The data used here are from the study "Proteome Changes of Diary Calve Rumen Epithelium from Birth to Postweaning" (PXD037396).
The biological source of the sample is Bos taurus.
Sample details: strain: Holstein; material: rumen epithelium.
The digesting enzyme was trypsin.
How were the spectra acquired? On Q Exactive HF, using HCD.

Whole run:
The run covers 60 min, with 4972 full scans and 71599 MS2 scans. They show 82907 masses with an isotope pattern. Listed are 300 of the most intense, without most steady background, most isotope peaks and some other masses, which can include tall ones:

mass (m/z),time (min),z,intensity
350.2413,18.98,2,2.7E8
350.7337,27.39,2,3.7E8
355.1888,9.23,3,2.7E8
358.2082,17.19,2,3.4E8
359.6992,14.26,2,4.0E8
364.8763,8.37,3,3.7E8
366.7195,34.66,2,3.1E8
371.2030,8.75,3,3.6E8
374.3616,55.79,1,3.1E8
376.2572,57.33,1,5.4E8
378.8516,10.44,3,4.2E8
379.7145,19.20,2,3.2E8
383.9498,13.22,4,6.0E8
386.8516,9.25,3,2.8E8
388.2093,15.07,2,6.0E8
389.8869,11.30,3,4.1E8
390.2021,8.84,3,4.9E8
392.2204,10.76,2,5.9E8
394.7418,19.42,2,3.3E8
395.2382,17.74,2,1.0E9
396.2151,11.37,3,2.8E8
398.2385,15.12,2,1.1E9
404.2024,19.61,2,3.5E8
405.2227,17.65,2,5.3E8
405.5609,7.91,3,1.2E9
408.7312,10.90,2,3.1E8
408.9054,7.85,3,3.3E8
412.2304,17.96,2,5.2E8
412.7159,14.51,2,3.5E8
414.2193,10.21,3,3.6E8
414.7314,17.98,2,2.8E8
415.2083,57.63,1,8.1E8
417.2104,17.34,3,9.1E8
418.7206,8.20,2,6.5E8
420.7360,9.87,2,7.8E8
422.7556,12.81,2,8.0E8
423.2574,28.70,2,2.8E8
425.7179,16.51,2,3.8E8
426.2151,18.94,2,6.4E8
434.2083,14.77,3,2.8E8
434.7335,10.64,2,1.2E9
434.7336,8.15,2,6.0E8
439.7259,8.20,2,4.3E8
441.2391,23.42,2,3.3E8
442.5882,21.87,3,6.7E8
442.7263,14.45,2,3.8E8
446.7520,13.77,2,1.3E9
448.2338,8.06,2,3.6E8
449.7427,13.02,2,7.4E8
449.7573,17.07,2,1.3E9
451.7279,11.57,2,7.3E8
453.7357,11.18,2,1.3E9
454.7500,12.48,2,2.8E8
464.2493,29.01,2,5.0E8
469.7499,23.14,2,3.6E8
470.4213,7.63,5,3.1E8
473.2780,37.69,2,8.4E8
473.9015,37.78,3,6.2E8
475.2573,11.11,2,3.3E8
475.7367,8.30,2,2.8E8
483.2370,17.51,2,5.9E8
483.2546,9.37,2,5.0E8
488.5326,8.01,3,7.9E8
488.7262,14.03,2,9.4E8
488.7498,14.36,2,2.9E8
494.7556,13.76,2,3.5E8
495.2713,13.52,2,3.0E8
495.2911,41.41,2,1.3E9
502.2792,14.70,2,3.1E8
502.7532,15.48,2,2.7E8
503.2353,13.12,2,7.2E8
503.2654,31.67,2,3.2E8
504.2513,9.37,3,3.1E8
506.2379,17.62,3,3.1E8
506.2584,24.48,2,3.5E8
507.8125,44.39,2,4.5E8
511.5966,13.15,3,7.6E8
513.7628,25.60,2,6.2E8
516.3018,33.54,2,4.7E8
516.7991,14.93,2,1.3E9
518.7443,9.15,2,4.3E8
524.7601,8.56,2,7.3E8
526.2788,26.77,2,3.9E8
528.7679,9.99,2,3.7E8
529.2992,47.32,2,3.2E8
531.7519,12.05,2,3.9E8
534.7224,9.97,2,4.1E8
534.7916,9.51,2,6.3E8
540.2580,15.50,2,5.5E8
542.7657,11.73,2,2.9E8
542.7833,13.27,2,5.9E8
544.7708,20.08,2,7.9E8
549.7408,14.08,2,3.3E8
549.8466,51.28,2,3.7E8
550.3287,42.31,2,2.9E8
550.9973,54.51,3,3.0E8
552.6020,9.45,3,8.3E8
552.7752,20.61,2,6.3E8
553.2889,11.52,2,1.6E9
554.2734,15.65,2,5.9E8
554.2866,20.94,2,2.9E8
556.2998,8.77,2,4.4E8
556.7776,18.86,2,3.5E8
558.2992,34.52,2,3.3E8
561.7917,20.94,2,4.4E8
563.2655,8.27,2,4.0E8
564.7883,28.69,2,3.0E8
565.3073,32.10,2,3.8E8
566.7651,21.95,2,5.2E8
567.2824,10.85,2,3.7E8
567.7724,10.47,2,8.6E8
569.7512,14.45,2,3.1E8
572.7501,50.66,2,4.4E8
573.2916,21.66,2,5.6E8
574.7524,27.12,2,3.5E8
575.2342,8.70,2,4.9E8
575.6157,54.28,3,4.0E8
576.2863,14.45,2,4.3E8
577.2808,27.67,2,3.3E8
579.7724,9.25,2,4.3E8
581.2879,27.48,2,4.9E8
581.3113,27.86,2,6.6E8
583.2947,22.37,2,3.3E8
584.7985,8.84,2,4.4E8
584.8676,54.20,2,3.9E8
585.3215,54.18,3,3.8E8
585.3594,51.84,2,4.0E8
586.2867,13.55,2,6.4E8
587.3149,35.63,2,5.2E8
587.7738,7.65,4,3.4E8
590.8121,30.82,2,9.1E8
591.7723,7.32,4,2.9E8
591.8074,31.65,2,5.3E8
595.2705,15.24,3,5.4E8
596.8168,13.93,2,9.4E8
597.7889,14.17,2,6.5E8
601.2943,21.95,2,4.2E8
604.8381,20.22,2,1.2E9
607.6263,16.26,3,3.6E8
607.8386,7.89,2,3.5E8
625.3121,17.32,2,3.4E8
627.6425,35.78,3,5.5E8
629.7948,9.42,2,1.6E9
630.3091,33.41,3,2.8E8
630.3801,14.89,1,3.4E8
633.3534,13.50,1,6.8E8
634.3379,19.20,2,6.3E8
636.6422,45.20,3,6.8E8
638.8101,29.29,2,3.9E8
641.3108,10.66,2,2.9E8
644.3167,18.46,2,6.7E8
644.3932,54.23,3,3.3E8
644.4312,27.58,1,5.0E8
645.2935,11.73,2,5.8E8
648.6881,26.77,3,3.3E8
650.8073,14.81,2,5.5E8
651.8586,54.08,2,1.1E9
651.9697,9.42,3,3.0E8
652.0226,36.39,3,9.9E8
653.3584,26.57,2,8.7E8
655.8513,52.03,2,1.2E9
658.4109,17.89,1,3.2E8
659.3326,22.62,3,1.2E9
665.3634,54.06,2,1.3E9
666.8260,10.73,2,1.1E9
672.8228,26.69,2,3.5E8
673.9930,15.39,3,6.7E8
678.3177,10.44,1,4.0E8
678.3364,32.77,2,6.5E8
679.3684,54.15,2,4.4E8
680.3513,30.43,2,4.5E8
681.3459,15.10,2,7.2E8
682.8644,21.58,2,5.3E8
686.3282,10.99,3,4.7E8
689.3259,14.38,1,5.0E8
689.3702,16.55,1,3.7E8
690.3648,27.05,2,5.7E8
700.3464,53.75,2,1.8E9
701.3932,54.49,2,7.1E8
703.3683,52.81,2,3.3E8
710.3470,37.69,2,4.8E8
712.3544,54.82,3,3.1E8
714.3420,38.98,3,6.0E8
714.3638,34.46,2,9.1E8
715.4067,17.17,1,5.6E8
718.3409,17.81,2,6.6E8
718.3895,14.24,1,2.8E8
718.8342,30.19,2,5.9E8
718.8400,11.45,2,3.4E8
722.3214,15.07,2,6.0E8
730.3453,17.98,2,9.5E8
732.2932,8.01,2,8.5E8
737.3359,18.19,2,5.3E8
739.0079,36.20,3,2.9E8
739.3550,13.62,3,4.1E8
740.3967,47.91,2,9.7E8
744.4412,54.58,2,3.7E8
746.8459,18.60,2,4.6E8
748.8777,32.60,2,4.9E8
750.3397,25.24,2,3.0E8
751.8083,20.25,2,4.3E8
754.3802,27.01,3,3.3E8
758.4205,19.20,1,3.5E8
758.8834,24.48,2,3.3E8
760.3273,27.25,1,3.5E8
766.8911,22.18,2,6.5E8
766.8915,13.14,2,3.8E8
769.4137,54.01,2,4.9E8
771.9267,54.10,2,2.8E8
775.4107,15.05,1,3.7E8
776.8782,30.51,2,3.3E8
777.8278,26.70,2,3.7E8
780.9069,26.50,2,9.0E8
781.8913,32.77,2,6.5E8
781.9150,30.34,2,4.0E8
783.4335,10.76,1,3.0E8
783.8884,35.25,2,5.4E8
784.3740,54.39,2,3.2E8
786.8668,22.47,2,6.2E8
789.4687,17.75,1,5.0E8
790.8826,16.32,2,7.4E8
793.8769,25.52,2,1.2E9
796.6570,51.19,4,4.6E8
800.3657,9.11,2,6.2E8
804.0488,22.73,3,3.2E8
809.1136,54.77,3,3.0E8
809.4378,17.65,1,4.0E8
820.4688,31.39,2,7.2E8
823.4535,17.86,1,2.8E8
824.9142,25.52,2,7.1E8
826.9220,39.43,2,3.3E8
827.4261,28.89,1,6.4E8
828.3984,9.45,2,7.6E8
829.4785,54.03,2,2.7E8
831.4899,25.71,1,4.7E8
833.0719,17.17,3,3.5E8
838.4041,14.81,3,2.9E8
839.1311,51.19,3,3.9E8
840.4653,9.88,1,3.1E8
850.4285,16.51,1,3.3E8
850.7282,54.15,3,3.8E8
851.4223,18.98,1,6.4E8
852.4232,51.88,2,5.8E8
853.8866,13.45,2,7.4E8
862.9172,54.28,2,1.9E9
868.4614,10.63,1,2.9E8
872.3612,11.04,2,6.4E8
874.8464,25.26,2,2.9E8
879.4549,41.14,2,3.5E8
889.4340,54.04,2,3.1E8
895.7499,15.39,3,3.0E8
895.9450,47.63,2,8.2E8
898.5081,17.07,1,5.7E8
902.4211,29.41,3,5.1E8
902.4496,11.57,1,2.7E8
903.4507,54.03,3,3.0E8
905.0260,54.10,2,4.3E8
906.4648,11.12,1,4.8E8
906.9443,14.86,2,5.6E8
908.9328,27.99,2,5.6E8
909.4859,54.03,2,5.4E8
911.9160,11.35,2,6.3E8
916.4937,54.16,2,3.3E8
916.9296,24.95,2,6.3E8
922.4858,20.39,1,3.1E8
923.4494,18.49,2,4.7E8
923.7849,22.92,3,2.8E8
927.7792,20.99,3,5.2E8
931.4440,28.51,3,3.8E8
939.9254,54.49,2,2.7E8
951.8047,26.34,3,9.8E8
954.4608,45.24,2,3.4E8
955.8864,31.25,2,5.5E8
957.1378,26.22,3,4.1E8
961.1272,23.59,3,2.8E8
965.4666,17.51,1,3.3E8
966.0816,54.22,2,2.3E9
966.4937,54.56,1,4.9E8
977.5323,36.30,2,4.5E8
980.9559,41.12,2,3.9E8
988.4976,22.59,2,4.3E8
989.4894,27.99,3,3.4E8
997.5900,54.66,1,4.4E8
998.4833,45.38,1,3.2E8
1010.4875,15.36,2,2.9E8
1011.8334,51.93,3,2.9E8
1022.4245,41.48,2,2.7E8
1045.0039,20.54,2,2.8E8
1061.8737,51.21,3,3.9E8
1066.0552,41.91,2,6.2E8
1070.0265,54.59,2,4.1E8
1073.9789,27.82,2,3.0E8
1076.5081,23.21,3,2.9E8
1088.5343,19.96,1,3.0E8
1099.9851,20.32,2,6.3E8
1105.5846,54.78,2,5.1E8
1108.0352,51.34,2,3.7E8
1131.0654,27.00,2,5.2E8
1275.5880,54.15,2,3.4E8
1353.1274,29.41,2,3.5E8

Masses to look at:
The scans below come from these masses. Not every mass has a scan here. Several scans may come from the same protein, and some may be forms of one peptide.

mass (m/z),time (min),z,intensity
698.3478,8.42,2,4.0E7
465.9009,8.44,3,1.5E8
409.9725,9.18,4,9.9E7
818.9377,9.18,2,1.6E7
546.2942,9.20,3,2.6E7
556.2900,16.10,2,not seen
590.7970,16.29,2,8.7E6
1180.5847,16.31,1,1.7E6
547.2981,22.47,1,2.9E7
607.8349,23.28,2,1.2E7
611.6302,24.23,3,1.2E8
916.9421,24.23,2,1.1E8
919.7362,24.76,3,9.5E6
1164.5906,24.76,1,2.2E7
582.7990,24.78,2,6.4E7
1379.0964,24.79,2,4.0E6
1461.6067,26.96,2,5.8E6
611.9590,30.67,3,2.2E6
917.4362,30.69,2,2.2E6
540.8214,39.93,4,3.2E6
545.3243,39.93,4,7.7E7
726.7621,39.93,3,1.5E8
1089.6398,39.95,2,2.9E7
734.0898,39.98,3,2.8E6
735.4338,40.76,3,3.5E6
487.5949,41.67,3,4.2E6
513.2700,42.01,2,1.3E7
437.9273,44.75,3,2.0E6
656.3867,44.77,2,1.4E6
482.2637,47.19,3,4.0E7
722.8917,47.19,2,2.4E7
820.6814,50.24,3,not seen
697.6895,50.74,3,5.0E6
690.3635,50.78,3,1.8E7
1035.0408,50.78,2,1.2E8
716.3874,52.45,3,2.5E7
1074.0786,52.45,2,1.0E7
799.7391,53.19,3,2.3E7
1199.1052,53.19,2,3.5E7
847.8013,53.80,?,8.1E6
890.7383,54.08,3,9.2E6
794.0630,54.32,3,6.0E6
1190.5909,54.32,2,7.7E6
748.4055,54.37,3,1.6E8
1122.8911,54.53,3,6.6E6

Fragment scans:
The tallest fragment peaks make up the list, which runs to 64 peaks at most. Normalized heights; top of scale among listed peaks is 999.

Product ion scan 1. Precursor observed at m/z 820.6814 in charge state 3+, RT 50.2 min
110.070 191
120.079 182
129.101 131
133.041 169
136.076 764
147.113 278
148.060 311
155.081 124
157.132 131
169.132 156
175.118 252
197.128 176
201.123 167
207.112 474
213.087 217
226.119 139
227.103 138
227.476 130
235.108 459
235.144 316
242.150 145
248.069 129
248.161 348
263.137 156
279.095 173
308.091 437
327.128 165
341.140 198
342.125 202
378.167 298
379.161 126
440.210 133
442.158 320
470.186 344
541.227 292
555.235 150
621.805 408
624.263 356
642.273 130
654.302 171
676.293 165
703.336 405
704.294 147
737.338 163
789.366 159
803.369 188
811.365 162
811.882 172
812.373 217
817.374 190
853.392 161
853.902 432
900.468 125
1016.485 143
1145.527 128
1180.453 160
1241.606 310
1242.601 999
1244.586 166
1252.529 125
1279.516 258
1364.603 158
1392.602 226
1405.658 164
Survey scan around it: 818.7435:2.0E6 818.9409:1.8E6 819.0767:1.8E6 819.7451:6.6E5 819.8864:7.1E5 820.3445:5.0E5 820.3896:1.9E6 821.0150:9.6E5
Putative peptide: VYDYYLPDEQATIQYSDSC(cam)E isolated at M+1
Estimated probability: 85%
Identified fragments: 136.076 [imm(Y)], 148.060 [y1], 235.144 [a2], 263.137 [b2], 308.091 [y2], 378.167 [b3], 541.227 [b4], 676.293 [a5], 704.294 [b5], 817.374 [b6]

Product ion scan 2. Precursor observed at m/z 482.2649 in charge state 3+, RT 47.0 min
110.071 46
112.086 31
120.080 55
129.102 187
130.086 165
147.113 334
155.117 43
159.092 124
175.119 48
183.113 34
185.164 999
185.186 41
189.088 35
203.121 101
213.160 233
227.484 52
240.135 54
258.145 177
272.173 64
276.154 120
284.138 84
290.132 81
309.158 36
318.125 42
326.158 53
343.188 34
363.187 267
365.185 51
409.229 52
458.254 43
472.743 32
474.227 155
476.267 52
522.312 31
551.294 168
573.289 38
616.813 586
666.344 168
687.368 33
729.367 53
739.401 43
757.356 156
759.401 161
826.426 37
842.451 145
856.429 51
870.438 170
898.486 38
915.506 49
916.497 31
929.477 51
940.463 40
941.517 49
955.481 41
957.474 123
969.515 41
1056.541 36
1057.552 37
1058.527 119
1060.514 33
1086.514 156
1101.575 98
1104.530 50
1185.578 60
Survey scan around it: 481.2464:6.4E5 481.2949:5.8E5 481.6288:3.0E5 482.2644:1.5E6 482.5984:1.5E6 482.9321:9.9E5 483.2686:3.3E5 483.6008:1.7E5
Putative peptide: LVMWRPWISEK
Estimated probability: 99%
Identified fragments: 112.086 [imm(R-NH3)], 129.102 [y1-H2O], 130.086 [y1-NH3], 147.113 [y1], 159.092 [imm(W)], 185.164 [a2], 213.160 [b2], 258.145 [y2-H2O], 276.154 [y2], 284.138 [internal PW], 290.132 [internal MW-CO], 318.125 [internal MW], 343.188 [internal WR], 363.187 [y3], 458.254 [y7^2], 474.227 [internal MWR], 476.267 [y4], 551.294 [y8^2], 616.813 [y9^2], 666.344 [y10^2], 759.401 [y6], 898.486 [y7-NH3], 915.506 [y7], 941.517 [a7], 969.515 [b7], 1101.575 [y8]

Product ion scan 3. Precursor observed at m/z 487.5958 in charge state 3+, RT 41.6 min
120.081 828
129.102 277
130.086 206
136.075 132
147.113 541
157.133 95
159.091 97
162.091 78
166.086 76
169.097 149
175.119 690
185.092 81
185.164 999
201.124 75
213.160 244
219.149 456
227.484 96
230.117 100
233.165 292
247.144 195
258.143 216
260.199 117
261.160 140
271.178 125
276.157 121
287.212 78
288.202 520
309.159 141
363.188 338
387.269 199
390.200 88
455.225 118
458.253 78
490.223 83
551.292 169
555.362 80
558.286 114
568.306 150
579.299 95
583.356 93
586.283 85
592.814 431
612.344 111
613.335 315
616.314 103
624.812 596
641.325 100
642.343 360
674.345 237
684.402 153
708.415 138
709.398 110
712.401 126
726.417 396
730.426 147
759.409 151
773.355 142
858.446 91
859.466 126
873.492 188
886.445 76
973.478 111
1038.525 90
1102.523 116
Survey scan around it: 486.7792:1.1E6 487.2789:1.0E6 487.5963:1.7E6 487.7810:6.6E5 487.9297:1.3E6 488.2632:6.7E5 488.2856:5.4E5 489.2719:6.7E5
Relative to scan 2, this peptide measures about 15.99 Da heavier. The peaks in common include that scan's b2, y1, y2, y3, y6, y7^2 and y8^2. Shifted by that mass, divided by the ion's charge: that scan's y9^2 to 624.812, y10^2 to 674.345.
Putative peptide: LVM(ox)WRPWISEK
Estimated probability: 99%
Identified fragments: 129.102 [y1-H2O], 130.086 [y1-NH3], 147.113 [y1], 159.091 [imm(W)], 185.164 [a2], 213.160 [b2], 258.143 [y2-H2O], 276.157 [y2], 363.188 [y3], 458.253 [y7^2], 490.223 [internal M(ox)WR], 551.292 [y8^2], 592.814 [y9-CH4SO^2], 624.812 [y9^2], 674.345 [y10^2], 759.409 [y6]

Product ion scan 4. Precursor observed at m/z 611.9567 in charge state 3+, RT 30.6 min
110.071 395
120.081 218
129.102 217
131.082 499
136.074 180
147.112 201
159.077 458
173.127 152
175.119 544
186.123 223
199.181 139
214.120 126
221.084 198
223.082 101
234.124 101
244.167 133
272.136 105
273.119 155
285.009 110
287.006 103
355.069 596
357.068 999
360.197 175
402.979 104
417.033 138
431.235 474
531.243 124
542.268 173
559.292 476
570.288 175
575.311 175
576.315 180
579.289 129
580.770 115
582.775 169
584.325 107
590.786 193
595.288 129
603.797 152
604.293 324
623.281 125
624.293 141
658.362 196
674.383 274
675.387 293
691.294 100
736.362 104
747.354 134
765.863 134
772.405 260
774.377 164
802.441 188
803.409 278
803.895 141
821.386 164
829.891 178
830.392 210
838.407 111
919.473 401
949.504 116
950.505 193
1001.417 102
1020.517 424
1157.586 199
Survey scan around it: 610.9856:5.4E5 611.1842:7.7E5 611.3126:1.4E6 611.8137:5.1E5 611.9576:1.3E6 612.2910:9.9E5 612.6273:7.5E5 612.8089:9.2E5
Putative peptide: SAQN(deam)FQHTFNVQAANR
Estimated probability: 85%
Alternatives: SAQNFQ(deam)HTFNVQAANR (confidence 10%)
These differ only in where the modification sits.
Identified fragments (first sequence): 110.071 [imm(H)], 120.081 [imm(F)], 131.082 [a2], 159.077 [b2], 175.119 [y1], 186.123 [internal NV-CO], 214.120 [internal NV], 272.136 [y2-NH3], 360.197 [y3], 431.235 [y4], 542.268 [y5-NH3], 559.292 [y5], 570.288 [y10-H2O^2], 579.289 [y10^2], 658.362 [y6], 765.863 [y13-NH3^2], 772.405 [y7], 774.377 [y13^2], 821.386 [b15-H2O^2], 829.891 [y14-NH3^2], 830.392 [b15^2], 838.407 [y14^2], 919.473 [y8], 1020.517 [y9], 1157.586 [y10]

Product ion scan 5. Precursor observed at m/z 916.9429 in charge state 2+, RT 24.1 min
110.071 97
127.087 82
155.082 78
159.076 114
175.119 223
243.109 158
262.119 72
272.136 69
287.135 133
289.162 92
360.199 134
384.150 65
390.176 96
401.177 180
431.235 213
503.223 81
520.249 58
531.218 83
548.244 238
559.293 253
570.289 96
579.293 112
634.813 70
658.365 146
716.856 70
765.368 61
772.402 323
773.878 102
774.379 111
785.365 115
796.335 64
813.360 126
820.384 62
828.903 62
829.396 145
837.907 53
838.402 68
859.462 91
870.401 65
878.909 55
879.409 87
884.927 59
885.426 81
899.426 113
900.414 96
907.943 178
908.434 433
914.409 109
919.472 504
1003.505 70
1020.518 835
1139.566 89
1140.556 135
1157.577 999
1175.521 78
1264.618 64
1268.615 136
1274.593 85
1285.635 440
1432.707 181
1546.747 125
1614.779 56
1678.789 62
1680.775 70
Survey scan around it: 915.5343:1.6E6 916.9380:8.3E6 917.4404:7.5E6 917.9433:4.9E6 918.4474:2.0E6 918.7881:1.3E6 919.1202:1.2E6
Against scan 4, this peptide measures about 0.98 Da lighter. Shared peaks include scan 4's y4, y5, y6, y7, y8, y9, y10 and y10^2. Moved by the same mass, divided by the ion's charge: scan 4's y13^2 to 773.878, y14^2 to 837.907.
Putative peptide: SAQNFQHTFNVQAANR
Estimated probability: 99%
Identified fragments: 110.071 [imm(H)], 159.076 [b2], 175.119 [y1], 243.109 [internal QN], 262.119 [internal NF], 272.136 [y2-NH3], 287.135 [b3], 289.162 [y2], 360.199 [y3], 384.150 [b4-NH3], 390.176 [internal QNF], 401.177 [b4], 431.235 [y4], 520.249 [a5], 531.218 [b5-NH3], 548.244 [b5], 559.293 [y5], 570.289 [y10-H2O^2], 579.293 [y10^2], 634.813 [y11-NH3^2], 658.365 [y6], 716.856 [y12^2], 765.368 [y13-NH3^2], 772.402 [y7], 773.878 [y13^2], 774.379 [y13^2 M+1], 785.365 [a7], 796.335 [b7-NH3], 813.360 [b7], 828.903 [y14-H2O^2], 829.396 [y14-NH3^2], 837.907 [y14^2], 838.402 [y14^2 M+1], 907.943 [precursor-H2O^2], 908.434 [precursor-NH3^2], 914.409 [b8], 919.472 [y8], 1020.518 [y9], 1139.566 [y10-H2O], 1140.556 [y10-NH3], 1157.577 [y10], 1175.521 [b10], 1268.615 [y11-NH3], 1274.593 [b11], 1285.635 [y11], 1432.707 [y12], 1546.747 [y13]

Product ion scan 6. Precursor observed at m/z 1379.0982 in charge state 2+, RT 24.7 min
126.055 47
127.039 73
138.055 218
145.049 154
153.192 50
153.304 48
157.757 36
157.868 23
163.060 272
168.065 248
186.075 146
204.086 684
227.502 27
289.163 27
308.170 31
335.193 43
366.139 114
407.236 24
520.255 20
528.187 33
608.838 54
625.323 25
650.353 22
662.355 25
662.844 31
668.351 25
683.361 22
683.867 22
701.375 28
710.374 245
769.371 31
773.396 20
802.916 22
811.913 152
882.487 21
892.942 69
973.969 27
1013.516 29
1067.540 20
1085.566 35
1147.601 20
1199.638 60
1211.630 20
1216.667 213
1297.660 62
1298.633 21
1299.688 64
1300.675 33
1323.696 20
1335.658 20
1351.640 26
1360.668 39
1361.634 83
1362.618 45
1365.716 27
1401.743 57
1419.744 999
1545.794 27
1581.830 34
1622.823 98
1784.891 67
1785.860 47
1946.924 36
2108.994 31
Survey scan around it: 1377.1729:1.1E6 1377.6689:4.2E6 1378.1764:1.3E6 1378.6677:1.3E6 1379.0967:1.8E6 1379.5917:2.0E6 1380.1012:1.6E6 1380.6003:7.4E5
Putative peptide: LGHVN(HexNAc2Hex7)FTISTK
Estimated probability: 90%
Identified fragments: 138.055 [HexNAc fragment oxonium], 168.065 [HexNAc-2H2O oxonium], 186.075 [HexNAc-H2O oxonium], 204.086 [HexNAc oxonium], 308.170 [b3], 335.193 [y3], 366.139 [HexHexNAc oxonium], 407.236 [b4], 528.187 [Hex2HexNAc oxonium], 608.838 [Y0^2], 650.353 [b6-H2O], 668.351 [b6], 710.374 [Y1^2], 811.913 [Y2^2], 882.487 [b8], 892.942 [Y3^2], 973.969 [Y4^2], 1085.566 [y10-H2O], 1216.667 [Y0], 1419.744 [Y1], 1622.823 [Y2], 1784.891 [Y3], 1946.924 [Y4], 2108.994 [Y5]

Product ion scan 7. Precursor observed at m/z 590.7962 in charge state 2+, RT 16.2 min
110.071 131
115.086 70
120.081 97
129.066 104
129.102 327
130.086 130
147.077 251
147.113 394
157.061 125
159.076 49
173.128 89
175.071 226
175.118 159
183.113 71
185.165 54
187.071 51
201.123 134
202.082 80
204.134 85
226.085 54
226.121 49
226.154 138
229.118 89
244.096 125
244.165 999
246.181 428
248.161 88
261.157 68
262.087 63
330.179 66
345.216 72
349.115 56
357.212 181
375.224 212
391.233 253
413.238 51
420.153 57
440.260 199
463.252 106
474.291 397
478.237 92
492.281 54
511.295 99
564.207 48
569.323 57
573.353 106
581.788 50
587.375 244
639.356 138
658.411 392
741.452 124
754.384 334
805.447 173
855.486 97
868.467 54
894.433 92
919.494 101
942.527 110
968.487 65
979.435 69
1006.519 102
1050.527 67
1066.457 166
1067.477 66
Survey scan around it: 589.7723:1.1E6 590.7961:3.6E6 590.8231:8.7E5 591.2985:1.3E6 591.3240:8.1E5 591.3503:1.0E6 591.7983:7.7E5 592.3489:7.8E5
Putative peptide: SSSNM(ox)AIVEVK
Estimated probability: 99%
Identified fragments: 129.102 [y1-H2O], 130.086 [y1-NH3], 147.077 [a2], 147.113 [y1], 157.061 [b2-H2O], 175.071 [b2], 246.181 [y2], 349.115 [internal SNM(ox)], 357.212 [y3-H2O], 375.224 [y3], 413.238 [internal AIVE], 420.153 [internal SNM(ox)A], 474.291 [y4], 581.788 [precursor-H2O^2], 587.375 [y5], 658.411 [y6], 741.452 [y7-CH4SO], 805.447 [y7], 855.486 [y8-CH4SO], 919.494 [y8], 942.527 [y9-CH4SO], 1006.519 [y9]

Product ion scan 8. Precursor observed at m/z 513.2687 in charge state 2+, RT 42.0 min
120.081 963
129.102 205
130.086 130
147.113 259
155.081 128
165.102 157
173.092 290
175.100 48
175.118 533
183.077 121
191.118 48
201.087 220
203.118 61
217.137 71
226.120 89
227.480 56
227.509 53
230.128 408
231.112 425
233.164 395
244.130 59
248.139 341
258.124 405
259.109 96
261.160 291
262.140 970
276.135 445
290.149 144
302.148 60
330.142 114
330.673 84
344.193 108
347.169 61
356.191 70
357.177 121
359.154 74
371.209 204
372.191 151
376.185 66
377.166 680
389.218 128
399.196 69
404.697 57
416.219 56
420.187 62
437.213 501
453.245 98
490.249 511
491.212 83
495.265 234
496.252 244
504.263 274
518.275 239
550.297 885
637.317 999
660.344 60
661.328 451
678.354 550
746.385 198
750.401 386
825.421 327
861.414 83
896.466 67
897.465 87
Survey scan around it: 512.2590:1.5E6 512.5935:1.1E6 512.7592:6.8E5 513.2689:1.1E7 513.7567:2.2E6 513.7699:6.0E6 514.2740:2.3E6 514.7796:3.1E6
Putative peptide: QFIFIDDK
Estimated probability: 99%
Identified fragments: 120.081 [imm(F)], 129.102 [y1-H2O], 130.086 [y1-NH3], 147.113 [y1], 233.164 [internal FI-CO], 244.130 [y2-H2O], 248.139 [a2], 258.124 [b2-H2O], 259.109 [b2-NH3], 261.160 [internal FI], 262.140 [y2], 276.135 [b2], 359.154 [y3-H2O], 371.209 [b3-H2O], 372.191 [b3-NH3], 376.185 [internal FID], 377.166 [y3], 389.218 [b3], 490.249 [y4], 491.212 [internal FIDD], 504.263 [precursor-H2O^2], 518.275 [b4-H2O], 637.317 [y5], 746.385 [b6-H2O], 750.401 [y6], 861.414 [b7-H2O], 897.465 [y7]
Probably co-isolated: EAFQLFDR, 2+, precursor 513.26. Ions: 175.118 [y1], 201.087 [b2], 437.213 [y3], 550.297 [y4], 678.354 [y5], 825.421 [y6], 896.466 [y7]

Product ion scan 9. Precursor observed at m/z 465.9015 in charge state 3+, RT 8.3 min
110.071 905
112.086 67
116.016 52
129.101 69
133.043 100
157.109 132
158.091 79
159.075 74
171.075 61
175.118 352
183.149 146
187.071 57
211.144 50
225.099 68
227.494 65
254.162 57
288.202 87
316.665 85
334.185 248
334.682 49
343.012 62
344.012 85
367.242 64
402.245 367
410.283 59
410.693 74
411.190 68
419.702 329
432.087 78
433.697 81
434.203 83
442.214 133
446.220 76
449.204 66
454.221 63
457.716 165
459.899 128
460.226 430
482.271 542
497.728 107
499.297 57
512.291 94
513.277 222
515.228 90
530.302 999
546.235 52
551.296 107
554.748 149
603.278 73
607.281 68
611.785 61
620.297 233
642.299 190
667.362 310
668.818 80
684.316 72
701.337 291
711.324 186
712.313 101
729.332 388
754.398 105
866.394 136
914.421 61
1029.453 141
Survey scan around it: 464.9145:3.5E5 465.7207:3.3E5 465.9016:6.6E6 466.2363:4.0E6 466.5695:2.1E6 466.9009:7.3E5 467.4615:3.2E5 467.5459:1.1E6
Putative peptide: RPIDC(cam)SHQNLR
Estimated probability: 99%
Identified fragments: 110.071 [imm(H)], 112.086 [imm(R-NH3)], 133.043 [imm(C(cam))], 157.109 [y1-H2O], 158.091 [y1-NH3], 175.118 [y1], 183.149 [internal PI-CO], 211.144 [internal PI], 225.099 [internal SH], 254.162 [b2], 288.202 [y2], 334.185 [y5^2], 367.242 [b3], 402.245 [y3], 433.697 [b7^2], 434.203 [b7^2 M+1], 449.204 [y7-NH3^2], 457.716 [y7^2], 459.899 [precursor-H2O^3], 460.226 [precursor-NH3^3], 482.271 [b4], 497.728 [b8^2], 512.291 [y4-H2O], 513.277 [y4-NH3], 515.228 [y8^2], 530.302 [y4], 546.235 [b9-NH3^2], 554.748 [b9^2], 611.785 [y10-NH3^2], 620.297 [y10^2], 642.299 [b5], 667.362 [y5], 701.337 [a6], 711.324 [b6-H2O], 712.313 [b6-NH3], 729.332 [b6], 754.398 [y6], 866.394 [b7], 914.421 [y7], 1029.453 [y8]

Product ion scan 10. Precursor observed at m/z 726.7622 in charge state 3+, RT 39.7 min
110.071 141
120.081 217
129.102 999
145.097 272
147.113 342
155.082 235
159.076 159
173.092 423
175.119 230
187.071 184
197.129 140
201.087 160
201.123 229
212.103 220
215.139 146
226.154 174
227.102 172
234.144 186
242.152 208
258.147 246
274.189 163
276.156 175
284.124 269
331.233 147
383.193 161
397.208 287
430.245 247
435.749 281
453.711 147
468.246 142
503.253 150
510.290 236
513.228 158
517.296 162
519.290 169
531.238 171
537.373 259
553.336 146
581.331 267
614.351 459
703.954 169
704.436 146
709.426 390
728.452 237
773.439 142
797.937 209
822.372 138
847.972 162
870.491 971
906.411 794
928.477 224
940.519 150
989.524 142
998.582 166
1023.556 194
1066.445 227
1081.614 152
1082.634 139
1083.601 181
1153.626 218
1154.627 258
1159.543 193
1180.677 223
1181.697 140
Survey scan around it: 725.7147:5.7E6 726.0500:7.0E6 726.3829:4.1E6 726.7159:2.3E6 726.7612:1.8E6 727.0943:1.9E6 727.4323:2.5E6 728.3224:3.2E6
Putative peptide: GGSDTLIKPVLVKPEGVLVEK
Estimated probability: 90%
Identified fragments: 129.102 [y1-H2O], 147.113 [y1], 258.147 [y2-H2O], 276.156 [y2], 435.749 [y8^2], 513.228 [b6-H2O], 531.238 [b6], 773.439 [y7], 870.491 [y8], 998.582 [y9], 1081.614 [b11], 1180.677 [b12]

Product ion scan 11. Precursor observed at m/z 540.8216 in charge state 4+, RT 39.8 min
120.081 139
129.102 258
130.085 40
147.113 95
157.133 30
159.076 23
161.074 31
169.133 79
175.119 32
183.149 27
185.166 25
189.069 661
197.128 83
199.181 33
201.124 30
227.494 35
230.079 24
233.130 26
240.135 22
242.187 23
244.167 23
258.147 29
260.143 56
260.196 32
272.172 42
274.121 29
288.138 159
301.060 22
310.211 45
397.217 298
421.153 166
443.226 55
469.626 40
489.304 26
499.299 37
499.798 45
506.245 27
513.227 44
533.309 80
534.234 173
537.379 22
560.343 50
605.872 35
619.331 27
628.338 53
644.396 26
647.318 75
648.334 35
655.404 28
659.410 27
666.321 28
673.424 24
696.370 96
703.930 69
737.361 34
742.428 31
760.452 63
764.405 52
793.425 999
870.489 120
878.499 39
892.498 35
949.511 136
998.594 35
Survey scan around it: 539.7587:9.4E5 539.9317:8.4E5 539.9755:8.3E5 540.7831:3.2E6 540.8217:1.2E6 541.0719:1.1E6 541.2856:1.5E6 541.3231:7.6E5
Putative peptide: GGSDT(-h2o)LIKPVLVKPEGVLVEK
Estimated probability: 20%
Alternatives: GGS(-h2o)DTLIKPVLVKPEGVLVEK (confidence 10%); GGSD(-h2o)TLIKPVLVKPEGVLVEK (confidence 10%)
These differ only in where the modification sits.
Identified fragments (first sequence): 129.102 [y1-H2O], 130.085 [y1-NH3], 147.113 [y1], 258.147 [y2-H2O], 469.626 [y13^3], 499.798 [y9^2], 513.227 [b6], 605.872 [y11^2], 644.396 [y6], 655.404 [y12^2], 703.930 [y13^2], 870.489 [y8], 998.594 [y9]

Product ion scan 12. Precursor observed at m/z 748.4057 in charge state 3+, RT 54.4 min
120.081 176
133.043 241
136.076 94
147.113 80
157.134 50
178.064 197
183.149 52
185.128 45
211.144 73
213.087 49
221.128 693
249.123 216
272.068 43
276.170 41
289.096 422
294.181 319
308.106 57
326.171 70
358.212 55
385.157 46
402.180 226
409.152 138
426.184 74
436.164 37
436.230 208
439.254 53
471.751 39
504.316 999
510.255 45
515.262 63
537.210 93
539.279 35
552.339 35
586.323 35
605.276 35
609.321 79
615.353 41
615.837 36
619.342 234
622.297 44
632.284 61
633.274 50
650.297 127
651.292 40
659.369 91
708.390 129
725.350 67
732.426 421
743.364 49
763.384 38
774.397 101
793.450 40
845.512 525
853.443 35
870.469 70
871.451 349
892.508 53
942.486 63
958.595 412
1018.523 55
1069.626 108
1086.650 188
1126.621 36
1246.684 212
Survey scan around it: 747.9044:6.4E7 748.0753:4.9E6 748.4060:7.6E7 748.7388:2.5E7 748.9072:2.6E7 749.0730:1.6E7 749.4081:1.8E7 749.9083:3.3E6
Putative peptide: LAPDPSLVVYAVFPN(deam)GGVIADK
Estimated probability: 75%
Identified fragments: 120.081 [imm(F)], 136.076 [imm(Y)], 147.113 [y1], 157.134 [a2], 185.128 [b2], 436.230 [y9^2], 659.369 [y7], 774.397 [y8], 793.450 [b8], 853.443 [y9-H2O], 871.451 [y9], 892.508 [b9], 1018.523 [y10], 1126.621 [b11]

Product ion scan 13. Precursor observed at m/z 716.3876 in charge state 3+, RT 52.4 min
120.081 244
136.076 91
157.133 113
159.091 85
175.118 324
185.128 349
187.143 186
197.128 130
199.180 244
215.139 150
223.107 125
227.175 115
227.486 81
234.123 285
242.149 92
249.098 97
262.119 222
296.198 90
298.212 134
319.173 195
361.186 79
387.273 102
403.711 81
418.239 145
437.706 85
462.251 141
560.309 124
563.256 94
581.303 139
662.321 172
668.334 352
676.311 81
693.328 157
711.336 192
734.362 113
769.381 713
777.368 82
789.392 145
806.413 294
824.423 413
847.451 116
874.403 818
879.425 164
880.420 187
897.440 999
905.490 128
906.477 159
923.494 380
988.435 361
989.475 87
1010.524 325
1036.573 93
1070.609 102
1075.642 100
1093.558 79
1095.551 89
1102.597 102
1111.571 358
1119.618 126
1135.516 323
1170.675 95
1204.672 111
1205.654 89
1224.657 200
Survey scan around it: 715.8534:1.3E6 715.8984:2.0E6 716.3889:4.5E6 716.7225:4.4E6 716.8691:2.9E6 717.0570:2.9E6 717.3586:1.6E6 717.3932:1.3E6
Putative peptide: QHTSLGSLVLTIQTSYVGSR
Estimated probability: 99%
Identified fragments: 136.076 [imm(Y)], 175.118 [y1], 187.143 [internal LT-CO], 197.128 [internal LT-H2O], 215.139 [internal LT], 242.149 [internal IQ], 249.098 [b2-NH3], 319.173 [y3], 403.711 [b8-H2O^2], 418.239 [y4], 462.251 [b9^2], 560.309 [b11-H2O^2], 581.303 [y5], 668.334 [y6], 693.328 [b7-H2O], 711.336 [b7], 769.381 [y7], 806.413 [b8-H2O], 824.423 [b8], 879.425 [y8-H2O], 880.420 [y8-NH3], 897.440 [y8], 923.494 [b9], 1010.524 [y9], 1036.573 [b10], 1093.558 [y10-H2O], 1111.571 [y10], 1119.618 [b11-H2O], 1224.657 [y11]

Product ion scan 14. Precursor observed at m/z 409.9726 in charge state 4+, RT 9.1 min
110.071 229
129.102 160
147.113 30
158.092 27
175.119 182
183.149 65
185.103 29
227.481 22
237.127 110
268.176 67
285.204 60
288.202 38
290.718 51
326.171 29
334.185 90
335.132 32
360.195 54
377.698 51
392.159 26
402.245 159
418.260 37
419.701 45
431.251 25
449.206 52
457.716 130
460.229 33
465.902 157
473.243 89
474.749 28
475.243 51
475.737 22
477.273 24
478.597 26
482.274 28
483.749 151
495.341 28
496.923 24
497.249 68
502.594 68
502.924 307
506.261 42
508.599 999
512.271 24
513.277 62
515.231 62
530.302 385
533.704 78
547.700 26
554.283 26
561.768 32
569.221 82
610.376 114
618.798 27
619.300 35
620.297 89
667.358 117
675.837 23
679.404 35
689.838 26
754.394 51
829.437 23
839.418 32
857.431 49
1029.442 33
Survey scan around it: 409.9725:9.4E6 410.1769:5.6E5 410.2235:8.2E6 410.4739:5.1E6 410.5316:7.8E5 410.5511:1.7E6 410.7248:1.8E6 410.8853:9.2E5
Against scan 9, the neutral mass is about 241.18 Da heavier. Shared peaks include that scan's y4, y5, y5^2, y6, y7^2, y8, y8^2 and y10^2. Shifted by that mass, divided by the ion's charge: that scan's b2 to 495.341 (b4 here), b7^2 to 554.283 (b9^2 here).
Putative peptide: IKRPIDC(cam)SHQNLR
Estimated probability: 99%
Identified fragments: 110.071 [imm(H)], 158.092 [y1-NH3], 175.119 [y1], 285.204 [internal KR], 288.202 [y2], 326.171 [internal PID], 334.185 [y5^2], 377.698 [y6^2], 402.245 [y3], 449.206 [y7-NH3^2], 457.716 [y7^2], 465.902 [y11^3], 482.274 [internal RPID], 495.341 [b4], 508.599 [y12^3], 513.277 [y4-NH3], 515.231 [y8^2], 530.302 [y4], 554.283 [b9^2], 620.297 [y10^2], 667.358 [y5], 689.838 [y11-NH3^2], 754.394 [y6], 1029.442 [y8]

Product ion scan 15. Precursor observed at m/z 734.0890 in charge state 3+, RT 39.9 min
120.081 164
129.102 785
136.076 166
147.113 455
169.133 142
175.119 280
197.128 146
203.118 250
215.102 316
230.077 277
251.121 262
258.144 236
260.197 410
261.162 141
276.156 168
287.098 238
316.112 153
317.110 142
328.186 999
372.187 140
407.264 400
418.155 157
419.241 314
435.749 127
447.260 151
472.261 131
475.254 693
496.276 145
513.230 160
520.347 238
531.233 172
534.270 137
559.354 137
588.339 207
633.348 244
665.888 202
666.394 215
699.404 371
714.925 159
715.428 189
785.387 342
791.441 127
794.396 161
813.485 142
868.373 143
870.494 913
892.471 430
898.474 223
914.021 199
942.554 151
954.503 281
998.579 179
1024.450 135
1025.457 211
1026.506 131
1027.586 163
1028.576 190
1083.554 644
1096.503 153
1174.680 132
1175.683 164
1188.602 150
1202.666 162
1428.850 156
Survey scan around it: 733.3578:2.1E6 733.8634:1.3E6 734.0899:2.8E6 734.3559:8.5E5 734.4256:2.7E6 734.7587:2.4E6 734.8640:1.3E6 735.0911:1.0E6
Putative peptide: no confident match

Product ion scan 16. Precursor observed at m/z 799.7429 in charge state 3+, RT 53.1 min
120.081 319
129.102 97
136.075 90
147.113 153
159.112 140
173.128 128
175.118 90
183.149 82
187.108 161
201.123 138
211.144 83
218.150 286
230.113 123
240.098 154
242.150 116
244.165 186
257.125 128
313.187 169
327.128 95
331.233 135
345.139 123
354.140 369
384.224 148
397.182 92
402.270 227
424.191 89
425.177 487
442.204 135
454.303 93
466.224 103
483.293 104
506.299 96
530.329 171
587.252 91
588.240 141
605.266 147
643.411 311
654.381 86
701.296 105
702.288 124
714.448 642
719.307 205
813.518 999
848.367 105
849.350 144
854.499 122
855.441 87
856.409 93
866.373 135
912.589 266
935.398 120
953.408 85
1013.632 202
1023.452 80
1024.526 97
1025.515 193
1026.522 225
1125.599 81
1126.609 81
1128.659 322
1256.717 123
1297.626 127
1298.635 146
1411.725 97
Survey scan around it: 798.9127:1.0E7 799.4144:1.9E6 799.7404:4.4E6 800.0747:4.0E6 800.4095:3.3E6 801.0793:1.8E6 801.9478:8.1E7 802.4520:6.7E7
Putative peptide: QQNAYGGFSSTQDTVVALQALAK
Estimated probability: 99%
Identified fragments: 120.081 [imm(F)], 129.102 [y1-H2O], 136.075 [imm(Y)], 147.113 [y1], 201.123 [y2-NH3], 218.150 [y2], 230.113 [internal TQ], 240.098 [b2-NH3], 242.150 [internal LQ], 257.125 [b2], 313.187 [internal ALQ], 327.128 [internal TQD-H2O], 331.233 [y3], 345.139 [internal TQD], 354.140 [b3-NH3], 384.224 [internal ALQA], 402.270 [y4], 424.191 [b4-H2O], 425.177 [b4-NH3], 442.204 [b4], 530.329 [y5], 587.252 [b5-H2O], 588.240 [b5-NH3], 605.266 [b5], 643.411 [y6], 701.296 [b7-H2O], 702.288 [b7-NH3], 714.448 [y7], 719.307 [b7], 813.518 [y8], 848.367 [b8-H2O], 849.350 [b8-NH3], 866.373 [b8], 912.589 [y9], 935.398 [b9-H2O], 953.408 [b9], 1013.632 [y10], 1128.659 [y11], 1256.717 [y12]

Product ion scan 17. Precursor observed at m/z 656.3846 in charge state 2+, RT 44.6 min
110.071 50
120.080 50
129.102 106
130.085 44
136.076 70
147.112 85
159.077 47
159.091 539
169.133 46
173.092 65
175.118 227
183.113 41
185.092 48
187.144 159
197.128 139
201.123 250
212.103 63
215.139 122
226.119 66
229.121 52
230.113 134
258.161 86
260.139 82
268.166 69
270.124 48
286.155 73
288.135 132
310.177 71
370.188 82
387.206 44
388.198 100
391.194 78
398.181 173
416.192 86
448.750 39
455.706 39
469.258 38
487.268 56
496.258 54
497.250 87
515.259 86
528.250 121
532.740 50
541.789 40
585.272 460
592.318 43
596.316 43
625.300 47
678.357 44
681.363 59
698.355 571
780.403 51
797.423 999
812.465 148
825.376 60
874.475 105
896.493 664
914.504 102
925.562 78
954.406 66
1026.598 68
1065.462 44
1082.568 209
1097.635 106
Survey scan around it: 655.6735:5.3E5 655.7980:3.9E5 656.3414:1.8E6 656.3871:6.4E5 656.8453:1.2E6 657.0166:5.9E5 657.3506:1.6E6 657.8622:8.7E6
Putative peptide: LTATIFNYLKK
Estimated probability: 90%
Identified fragments: 120.080 [imm(F)], 129.102 [y1-H2O], 130.085 [y1-NH3], 136.076 [imm(Y)], 147.112 [y1], 187.144 [a2], 197.128 [b2-H2O], 215.139 [b2], 268.166 [b3-H2O], 812.465 [y6], 1026.598 [y8], 1097.635 [y9]

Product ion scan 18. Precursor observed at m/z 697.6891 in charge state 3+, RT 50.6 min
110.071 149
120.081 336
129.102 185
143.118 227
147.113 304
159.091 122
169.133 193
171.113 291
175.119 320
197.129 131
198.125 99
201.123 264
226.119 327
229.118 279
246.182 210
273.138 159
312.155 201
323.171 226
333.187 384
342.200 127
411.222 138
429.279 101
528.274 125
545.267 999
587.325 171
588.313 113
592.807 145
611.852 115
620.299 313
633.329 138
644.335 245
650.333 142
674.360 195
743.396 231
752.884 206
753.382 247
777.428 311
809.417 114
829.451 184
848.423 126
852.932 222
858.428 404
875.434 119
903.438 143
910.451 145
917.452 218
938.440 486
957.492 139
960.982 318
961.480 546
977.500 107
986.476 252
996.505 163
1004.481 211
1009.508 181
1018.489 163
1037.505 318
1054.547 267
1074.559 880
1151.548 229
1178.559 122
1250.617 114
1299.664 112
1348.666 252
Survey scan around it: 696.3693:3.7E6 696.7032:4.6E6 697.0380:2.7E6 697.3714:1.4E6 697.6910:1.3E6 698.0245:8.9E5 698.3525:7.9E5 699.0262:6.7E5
Putative peptide: VASESISLEVPVDVVPDSAR + a sodium ion in place of a proton (+21.982 Da) (site open)
Estimated probability: 90%
Identified fragments: 143.118 [a2], 171.113 [b2], 175.119 [y1], 273.138 [y5^2], 312.155 [internal PVD], 333.187 [y3], 411.222 [internal VPVD], 545.267 [y5], 644.335 [y6], 743.396 [y7], 752.884 [y14^2], 753.382 [y14^2 M+1], 809.417 [y15^2], 852.932 [y16^2], 858.428 [y8], 910.451 [a9], 917.452 [y17^2], 938.440 [b9], 957.492 [y9], 960.982 [y18^2], 961.480 [y18^2 M+1], 996.505 [y19^2], 1009.508 [a10], 1037.505 [b10], 1054.547 [y10], 1348.666 [b13]

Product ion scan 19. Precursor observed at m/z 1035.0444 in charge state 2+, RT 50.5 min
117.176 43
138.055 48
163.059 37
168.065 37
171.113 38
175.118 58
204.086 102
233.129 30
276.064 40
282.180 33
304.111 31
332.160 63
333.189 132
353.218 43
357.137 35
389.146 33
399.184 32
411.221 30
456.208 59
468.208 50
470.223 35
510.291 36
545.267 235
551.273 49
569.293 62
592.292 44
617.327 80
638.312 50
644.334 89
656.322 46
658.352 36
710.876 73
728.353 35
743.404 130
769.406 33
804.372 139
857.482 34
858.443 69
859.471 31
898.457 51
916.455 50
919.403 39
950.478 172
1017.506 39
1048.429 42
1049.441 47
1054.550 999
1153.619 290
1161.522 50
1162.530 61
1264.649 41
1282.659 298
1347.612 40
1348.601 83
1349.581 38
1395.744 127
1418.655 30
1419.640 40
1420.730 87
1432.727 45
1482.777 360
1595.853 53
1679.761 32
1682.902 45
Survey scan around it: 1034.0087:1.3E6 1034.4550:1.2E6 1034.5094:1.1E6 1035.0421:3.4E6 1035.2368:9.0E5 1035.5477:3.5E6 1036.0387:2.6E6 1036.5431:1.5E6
Against scan 18, this peptide measures about 21.97 Da lighter. Recurring here: that scan's b2, y1, y3, y5, y6, y7 and y10. Moved by the same mass: that scan's b9 to 916.455.
Putative peptide: VASESISLEVPVDVVPDSAR
Estimated probability: 99%
Identified fragments: 171.113 [b2], 175.118 [y1], 304.111 [internal SES], 333.189 [y3], 399.184 [internal VPDS], 411.221 [internal VPVD], 456.208 [b5-H2O], 510.291 [internal PVDVV], 545.267 [y5], 569.293 [b6-H2O], 644.334 [y6], 656.322 [b7-H2O], 743.404 [y7], 769.406 [b8-H2O], 898.457 [b9-H2O], 916.455 [b9], 1054.550 [y10], 1153.619 [y11], 1264.649 [y12-H2O], 1282.659 [y12], 1395.744 [y13], 1482.777 [y14], 1595.853 [y15], 1682.902 [y16]
Probably co-isolated: IC(cam)DPYAWLEDPDSEQTK, 2+, precursor 1033.96. Ions: 389.146 [b3], 592.292 [y5], 804.372 [y7], 919.403 [y8], 1161.522 [y10], 1347.612 [y11]

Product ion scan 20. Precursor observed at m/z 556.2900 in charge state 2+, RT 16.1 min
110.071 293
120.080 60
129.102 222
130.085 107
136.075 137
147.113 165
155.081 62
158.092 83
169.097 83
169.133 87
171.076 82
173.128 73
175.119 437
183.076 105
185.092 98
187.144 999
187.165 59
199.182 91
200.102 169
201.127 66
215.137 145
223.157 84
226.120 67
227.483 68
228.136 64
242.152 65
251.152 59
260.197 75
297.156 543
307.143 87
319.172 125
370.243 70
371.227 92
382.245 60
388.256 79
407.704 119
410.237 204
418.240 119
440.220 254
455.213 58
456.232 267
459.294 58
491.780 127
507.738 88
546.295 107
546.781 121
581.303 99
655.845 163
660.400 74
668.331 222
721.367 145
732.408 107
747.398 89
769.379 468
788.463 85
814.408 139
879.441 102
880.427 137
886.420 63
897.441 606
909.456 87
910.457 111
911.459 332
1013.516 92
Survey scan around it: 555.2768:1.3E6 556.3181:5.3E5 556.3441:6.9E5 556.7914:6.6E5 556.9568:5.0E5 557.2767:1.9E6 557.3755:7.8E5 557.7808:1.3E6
Relative to scan 13, the neutral mass is about 1035.58 Da lighter. The peaks in common include scan 13's y1, y3, y4, y5, y6, y7 and y8.
Putative peptide: TIQTSYVGSR
Estimated probability: 99%
Identified fragments: 136.075 [imm(Y)], 158.092 [y1-NH3], 175.119 [y1], 187.144 [a2], 215.137 [b2], 242.152 [internal IQ], 319.172 [y3], 418.240 [y4], 440.220 [y8-H2O^2], 581.303 [y5], 668.331 [y6], 769.379 [y7], 879.441 [y8-H2O], 880.427 [y8-NH3], 897.441 [y8]

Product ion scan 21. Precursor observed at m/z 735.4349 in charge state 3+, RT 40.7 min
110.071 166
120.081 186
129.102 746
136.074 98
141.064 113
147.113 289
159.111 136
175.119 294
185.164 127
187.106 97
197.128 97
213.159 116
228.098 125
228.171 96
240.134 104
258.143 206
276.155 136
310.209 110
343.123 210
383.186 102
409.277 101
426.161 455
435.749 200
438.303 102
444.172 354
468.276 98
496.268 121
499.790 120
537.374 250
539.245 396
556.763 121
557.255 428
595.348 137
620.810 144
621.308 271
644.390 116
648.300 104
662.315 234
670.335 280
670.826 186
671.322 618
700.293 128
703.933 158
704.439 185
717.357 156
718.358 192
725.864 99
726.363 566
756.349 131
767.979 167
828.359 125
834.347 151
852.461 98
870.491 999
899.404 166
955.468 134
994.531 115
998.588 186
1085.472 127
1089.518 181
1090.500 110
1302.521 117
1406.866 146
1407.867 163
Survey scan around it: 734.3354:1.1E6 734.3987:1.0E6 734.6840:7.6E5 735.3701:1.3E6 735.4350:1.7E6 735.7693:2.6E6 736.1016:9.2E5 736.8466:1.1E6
Compared with scan 10, this peptide measures about 26.02 Da heavier. Shared peaks include that scan's y1, y2, y8, y8^2 and y9. Shifted by that mass: scan 10's b6 to 557.255.
Putative peptide: (+26)-GGSDTLIKPVLVKPEGVLVEK
Estimated probability: 90%
Identified fragments: 129.102 [y1-H2O], 141.064 [b2], 147.113 [y1], 185.164 [internal VL-CO], 197.128 [internal PV], 213.159 [internal VL], 228.098 [b3], 228.171 [internal VK], 258.143 [y2-H2O], 276.155 [y2], 343.123 [b4], 409.277 [internal PVLV], 426.161 [b5-H2O], 435.749 [y8^2], 438.303 [internal IKPV], 444.172 [b5], 499.790 [y9^2], 537.374 [internal PVLVK], 539.245 [b6-H2O], 557.255 [b6], 595.348 [b12-NH3^2], 644.390 [y6], 670.335 [b7], 703.933 [y13^2], 704.439 [y13^2 M+1], 767.979 [y14^2], 870.491 [y8], 998.588 [y9], 1406.866 [y13], 1407.867 [y13 M+1]

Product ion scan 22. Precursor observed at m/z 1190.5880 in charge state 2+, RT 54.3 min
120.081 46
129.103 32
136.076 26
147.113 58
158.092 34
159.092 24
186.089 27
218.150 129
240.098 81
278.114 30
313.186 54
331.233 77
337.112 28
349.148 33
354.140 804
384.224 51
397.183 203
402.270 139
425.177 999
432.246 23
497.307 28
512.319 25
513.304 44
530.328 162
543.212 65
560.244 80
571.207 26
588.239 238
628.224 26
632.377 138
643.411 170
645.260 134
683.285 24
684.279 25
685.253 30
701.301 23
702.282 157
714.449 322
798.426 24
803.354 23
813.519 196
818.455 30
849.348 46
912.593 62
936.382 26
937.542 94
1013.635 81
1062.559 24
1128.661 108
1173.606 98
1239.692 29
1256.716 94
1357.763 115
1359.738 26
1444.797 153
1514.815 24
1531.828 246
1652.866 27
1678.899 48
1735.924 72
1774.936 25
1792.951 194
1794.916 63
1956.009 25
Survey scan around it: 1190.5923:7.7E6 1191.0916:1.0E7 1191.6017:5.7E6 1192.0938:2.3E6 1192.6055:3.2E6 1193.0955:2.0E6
Compared with scan 16, the neutral mass is about 17.05 Da lighter. Recurring here: that scan's y5, y6, y7, y8, y9, y10, y11 and y12. Moved by the same mass: scan 16's b9 to 936.382.
Putative peptide: (pyro)-QQNAYGGFSSTQDTVVALQALAK
Estimated probability: 99%
Identified fragments: 120.081 [imm(F)], 129.103 [y1-H2O], 136.076 [imm(Y)], 147.113 [y1], 158.092 [internal NA-CO], 186.089 [internal NA], 218.150 [y2], 240.098 [b2], 278.114 [internal YGG], 313.186 [internal ALQ], 331.233 [y3], 337.112 [b3-NH3], 349.148 [internal NAY], 354.140 [b3], 384.224 [internal ALQA], 397.183 [a4], 402.270 [y4], 425.177 [b4], 513.304 [y5-NH3], 530.328 [y5], 560.244 [a5], 588.239 [b5], 643.411 [y6], 645.260 [b6], 684.279 [b7-H2O], 685.253 [b7-NH3], 702.282 [b7], 714.449 [y7], 813.519 [y8], 849.348 [b8], 912.593 [y9], 936.382 [b9], 1013.635 [y10], 1128.661 [y11], 1239.692 [y12-NH3], 1256.716 [y12], 1357.763 [y13], 1444.797 [y14], 1514.815 [y15-NH3], 1531.828 [y15], 1678.899 [y16], 1735.924 [y17], 1774.936 [y18-H2O], 1792.951 [y18], 1956.009 [y19]

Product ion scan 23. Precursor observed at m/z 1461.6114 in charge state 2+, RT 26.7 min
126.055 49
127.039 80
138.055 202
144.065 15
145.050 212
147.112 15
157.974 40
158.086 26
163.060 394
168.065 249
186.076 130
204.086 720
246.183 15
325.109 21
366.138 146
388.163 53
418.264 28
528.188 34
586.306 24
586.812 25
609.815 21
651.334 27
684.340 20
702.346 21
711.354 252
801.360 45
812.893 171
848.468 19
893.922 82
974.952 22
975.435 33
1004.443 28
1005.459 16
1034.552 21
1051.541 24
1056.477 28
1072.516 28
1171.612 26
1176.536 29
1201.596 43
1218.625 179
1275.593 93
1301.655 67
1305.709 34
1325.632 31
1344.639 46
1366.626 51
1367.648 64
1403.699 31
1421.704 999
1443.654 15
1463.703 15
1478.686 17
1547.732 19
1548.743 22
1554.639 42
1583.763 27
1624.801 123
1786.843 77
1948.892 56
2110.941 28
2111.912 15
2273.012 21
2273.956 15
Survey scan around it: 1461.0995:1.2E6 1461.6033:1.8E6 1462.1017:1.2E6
Putative peptide: SYHWN(HexNAc2Hex8)ITAVK isolated at M+1
Estimated probability: 90%
Identified fragments: 138.055 [HexNAc fragment oxonium], 144.065 [HexNAc fragment oxonium], 147.112 [y1], 168.065 [HexNAc-2H2O oxonium], 186.076 [HexNAc-H2O oxonium], 204.086 [HexNAc oxonium], 246.183 [y2], 366.138 [HexHexNAc oxonium], 388.163 [b3], 418.264 [y4], 528.188 [Hex2HexNAc oxonium], 609.815 [Y0^2], 711.354 [Y1^2], 801.360 [b6], 812.893 [Y2^2], 893.922 [Y3^2], 974.952 [Y4^2], 1072.516 [b9], 1218.625 [Y0], 1421.704 [Y1], 1786.843 [Y3], 1948.892 [Y4], 2110.941 [Y5]

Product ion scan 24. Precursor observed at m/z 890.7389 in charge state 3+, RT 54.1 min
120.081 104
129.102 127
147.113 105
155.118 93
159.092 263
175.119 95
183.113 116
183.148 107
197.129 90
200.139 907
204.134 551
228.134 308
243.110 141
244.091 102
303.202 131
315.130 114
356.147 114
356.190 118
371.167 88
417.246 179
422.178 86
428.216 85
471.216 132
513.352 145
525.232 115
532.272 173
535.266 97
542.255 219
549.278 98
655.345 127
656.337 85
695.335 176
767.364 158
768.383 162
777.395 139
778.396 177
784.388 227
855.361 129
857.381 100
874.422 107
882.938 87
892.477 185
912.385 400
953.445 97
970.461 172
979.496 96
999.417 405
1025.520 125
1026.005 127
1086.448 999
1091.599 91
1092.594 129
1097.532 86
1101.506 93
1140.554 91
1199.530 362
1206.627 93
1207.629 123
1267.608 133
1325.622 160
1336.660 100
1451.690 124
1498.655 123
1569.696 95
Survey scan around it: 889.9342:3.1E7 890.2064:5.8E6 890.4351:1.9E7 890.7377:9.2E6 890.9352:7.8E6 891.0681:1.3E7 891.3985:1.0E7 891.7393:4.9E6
Putative peptide: NIQDALEWMAGNQLSSGC(cam)YDNVGK
Estimated probability: 99%
Identified fragments: 129.102 [y1-H2O], 147.113 [y1], 159.092 [imm(W)], 200.139 [a2], 204.134 [y2], 228.134 [b2], 243.110 [internal NQ], 244.091 [internal QD], 303.202 [y3], 315.130 [internal QDA], 356.190 [b3], 371.167 [internal AGNQ], 417.246 [y4], 428.216 [internal IQDA], 471.216 [b4], 525.232 [b5-NH3], 532.272 [y5], 542.255 [b5], 655.345 [b6], 695.335 [y6], 767.364 [b7-NH3], 784.388 [b7], 855.361 [y7], 912.385 [y8], 953.445 [b8-NH3], 970.461 [b8], 999.417 [y9], 1086.448 [y10], 1101.506 [b9], 1199.530 [y11], 1498.655 [y14], 1569.696 [y15]

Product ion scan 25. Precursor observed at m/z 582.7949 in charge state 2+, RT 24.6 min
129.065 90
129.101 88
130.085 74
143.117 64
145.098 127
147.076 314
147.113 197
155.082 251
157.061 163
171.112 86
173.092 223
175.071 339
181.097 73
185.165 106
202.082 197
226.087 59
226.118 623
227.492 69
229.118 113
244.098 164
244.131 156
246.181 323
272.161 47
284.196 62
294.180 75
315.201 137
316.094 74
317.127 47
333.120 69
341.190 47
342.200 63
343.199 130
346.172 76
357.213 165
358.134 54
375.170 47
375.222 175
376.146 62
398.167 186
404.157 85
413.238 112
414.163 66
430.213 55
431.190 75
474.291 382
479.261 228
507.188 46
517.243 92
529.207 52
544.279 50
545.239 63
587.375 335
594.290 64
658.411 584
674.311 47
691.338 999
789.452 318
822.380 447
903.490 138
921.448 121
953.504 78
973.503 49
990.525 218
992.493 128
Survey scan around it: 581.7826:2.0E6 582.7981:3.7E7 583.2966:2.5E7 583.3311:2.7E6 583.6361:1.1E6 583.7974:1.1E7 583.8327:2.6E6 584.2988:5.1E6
Relative to scan 7, the neutral mass is about 16.00 Da lighter. The peaks in common include scan 7's b2, y1, y2, y3, y4, y5 and y6. Moved by the same mass: scan 7's y7 to 789.452, y8 to 903.490, y9 to 990.525.
Putative peptide: SSSNMAIVEVK
Estimated probability: 90%
Identified fragments: 129.101 [y1-H2O], 130.085 [y1-NH3], 147.076 [a2], 147.113 [y1], 157.061 [b2-H2O], 175.071 [b2], 246.181 [y2], 284.196 [internal AIV], 317.127 [internal NMA], 333.120 [internal SNM], 342.200 [internal IVE], 357.213 [y3-H2O], 358.134 [b4-H2O], 375.222 [y3], 376.146 [b4], 404.157 [internal SNMA], 413.238 [internal AIVE], 430.213 [internal NMAI], 474.291 [y4], 507.188 [b5], 587.375 [y5], 658.411 [y6], 789.452 [y7], 903.490 [y8], 973.503 [y9-NH3], 990.525 [y9]

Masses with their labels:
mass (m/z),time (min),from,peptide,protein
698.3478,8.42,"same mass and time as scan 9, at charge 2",RPIDC(cam)SHQNLR,A2ML1
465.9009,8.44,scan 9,RPIDC(cam)SHQNLR,A2ML1
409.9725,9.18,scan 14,IKRPIDC(cam)SHQNLR,A2ML1
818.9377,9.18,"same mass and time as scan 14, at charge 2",IKRPIDC(cam)SHQNLR,A2ML1
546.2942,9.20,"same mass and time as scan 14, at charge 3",IKRPIDC(cam)SHQNLR,A2ML1
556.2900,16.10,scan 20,TIQTSYVGSR,A2ML1
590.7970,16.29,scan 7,SSSNM(ox)AIVEVK,A2ML1
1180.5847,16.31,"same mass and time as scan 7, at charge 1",SSSNM(ox)AIVEVK,A2ML1
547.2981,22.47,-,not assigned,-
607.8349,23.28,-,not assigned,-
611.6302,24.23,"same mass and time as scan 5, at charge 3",SAQNFQHTFNVQAANR,A2ML1
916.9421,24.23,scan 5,SAQNFQHTFNVQAANR,A2ML1
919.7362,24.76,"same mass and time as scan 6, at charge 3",LGHVN(HexNAc2Hex7)FTISTK,A2ML1
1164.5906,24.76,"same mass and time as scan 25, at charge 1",SSSNMAIVEVK,A2ML1
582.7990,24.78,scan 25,SSSNMAIVEVK,A2ML1
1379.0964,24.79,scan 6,LGHVN(HexNAc2Hex7)FTISTK,A2ML1
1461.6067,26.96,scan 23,SYHWN(HexNAc2Hex8)ITAVK isolated at M+1,A2ML1
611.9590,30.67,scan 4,SAQN(deam)FQHTFNVQAANR (site uncertain),A2ML1
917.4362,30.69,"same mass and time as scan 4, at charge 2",SAQN(deam)FQHTFNVQAANR (site uncertain),A2ML1
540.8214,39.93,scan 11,GGSDT(-h2o)LIKPVLVKPEGVLVEK (only a guess),"A2ML1, if the peptide is right"
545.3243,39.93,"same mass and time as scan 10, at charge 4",GGSDTLIKPVLVKPEGVLVEK,A2ML1
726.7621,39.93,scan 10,GGSDTLIKPVLVKPEGVLVEK,A2ML1
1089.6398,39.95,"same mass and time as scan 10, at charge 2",GGSDTLIKPVLVKPEGVLVEK,A2ML1
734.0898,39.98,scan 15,not assigned,-
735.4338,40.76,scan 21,(+26)-GGSDTLIKPVLVKPEGVLVEK,A2ML1
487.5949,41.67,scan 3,LVM(ox)WRPWISEK,A2ML1
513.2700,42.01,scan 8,QFIFIDDK,A2ML1
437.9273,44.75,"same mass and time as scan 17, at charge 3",LTATIFNYLKK,A2ML1
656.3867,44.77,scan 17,LTATIFNYLKK,A2ML1
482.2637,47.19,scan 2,LVMWRPWISEK,A2ML1
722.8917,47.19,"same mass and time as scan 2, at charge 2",LVMWRPWISEK,A2ML1
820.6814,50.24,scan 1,VYDYYLPDEQATIQYSDSC(cam)E isolated at M+1,A2ML1
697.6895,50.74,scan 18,"VASESISLEVPVDVVPDSAR plus a sodium ion in place of a proton (+21.982 Da), site not determined",A2ML1
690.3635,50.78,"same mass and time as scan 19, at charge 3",VASESISLEVPVDVVPDSAR,A2ML1
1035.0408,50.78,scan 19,VASESISLEVPVDVVPDSAR,A2ML1
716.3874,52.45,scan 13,QHTSLGSLVLTIQTSYVGSR,A2ML1
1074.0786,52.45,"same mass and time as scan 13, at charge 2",QHTSLGSLVLTIQTSYVGSR,A2ML1
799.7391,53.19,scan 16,QQNAYGGFSSTQDTVVALQALAK,A2ML1
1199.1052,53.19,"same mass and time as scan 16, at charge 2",QQNAYGGFSSTQDTVVALQALAK,A2ML1
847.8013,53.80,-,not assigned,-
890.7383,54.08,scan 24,NIQDALEWMAGNQLSSGC(cam)YDNVGK,A2ML1
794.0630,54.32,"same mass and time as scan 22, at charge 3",(pyro)-QQNAYGGFSSTQDTVVALQALAK,A2ML1
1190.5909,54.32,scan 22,(pyro)-QQNAYGGFSSTQDTVVALQALAK,A2ML1
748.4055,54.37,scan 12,LAPDPSLVVYAVFPN(deam)GGVIADK (uncertain),"A2ML1, if the peptide is right"
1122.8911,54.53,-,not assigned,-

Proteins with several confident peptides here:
- Scans 1, 2, 3, 4, 5, 6, 7, 8, 9, 10, 13, 14, 16, 17, 18, 19, 20, 21, 22, 23, 24 and 25: 16 peptides of Alpha-2-macroglobulin like 1 (A2ML1, F1MB32). These scans cover residues 659-669, 689-701, 812-822, 857-877, 896-916, 928-947, 1054-1085, 1232-1254, 1272-1287, 1344-1374 and 1439-1458 of its 1458 residues. Scans 11 and 12 may belong here too.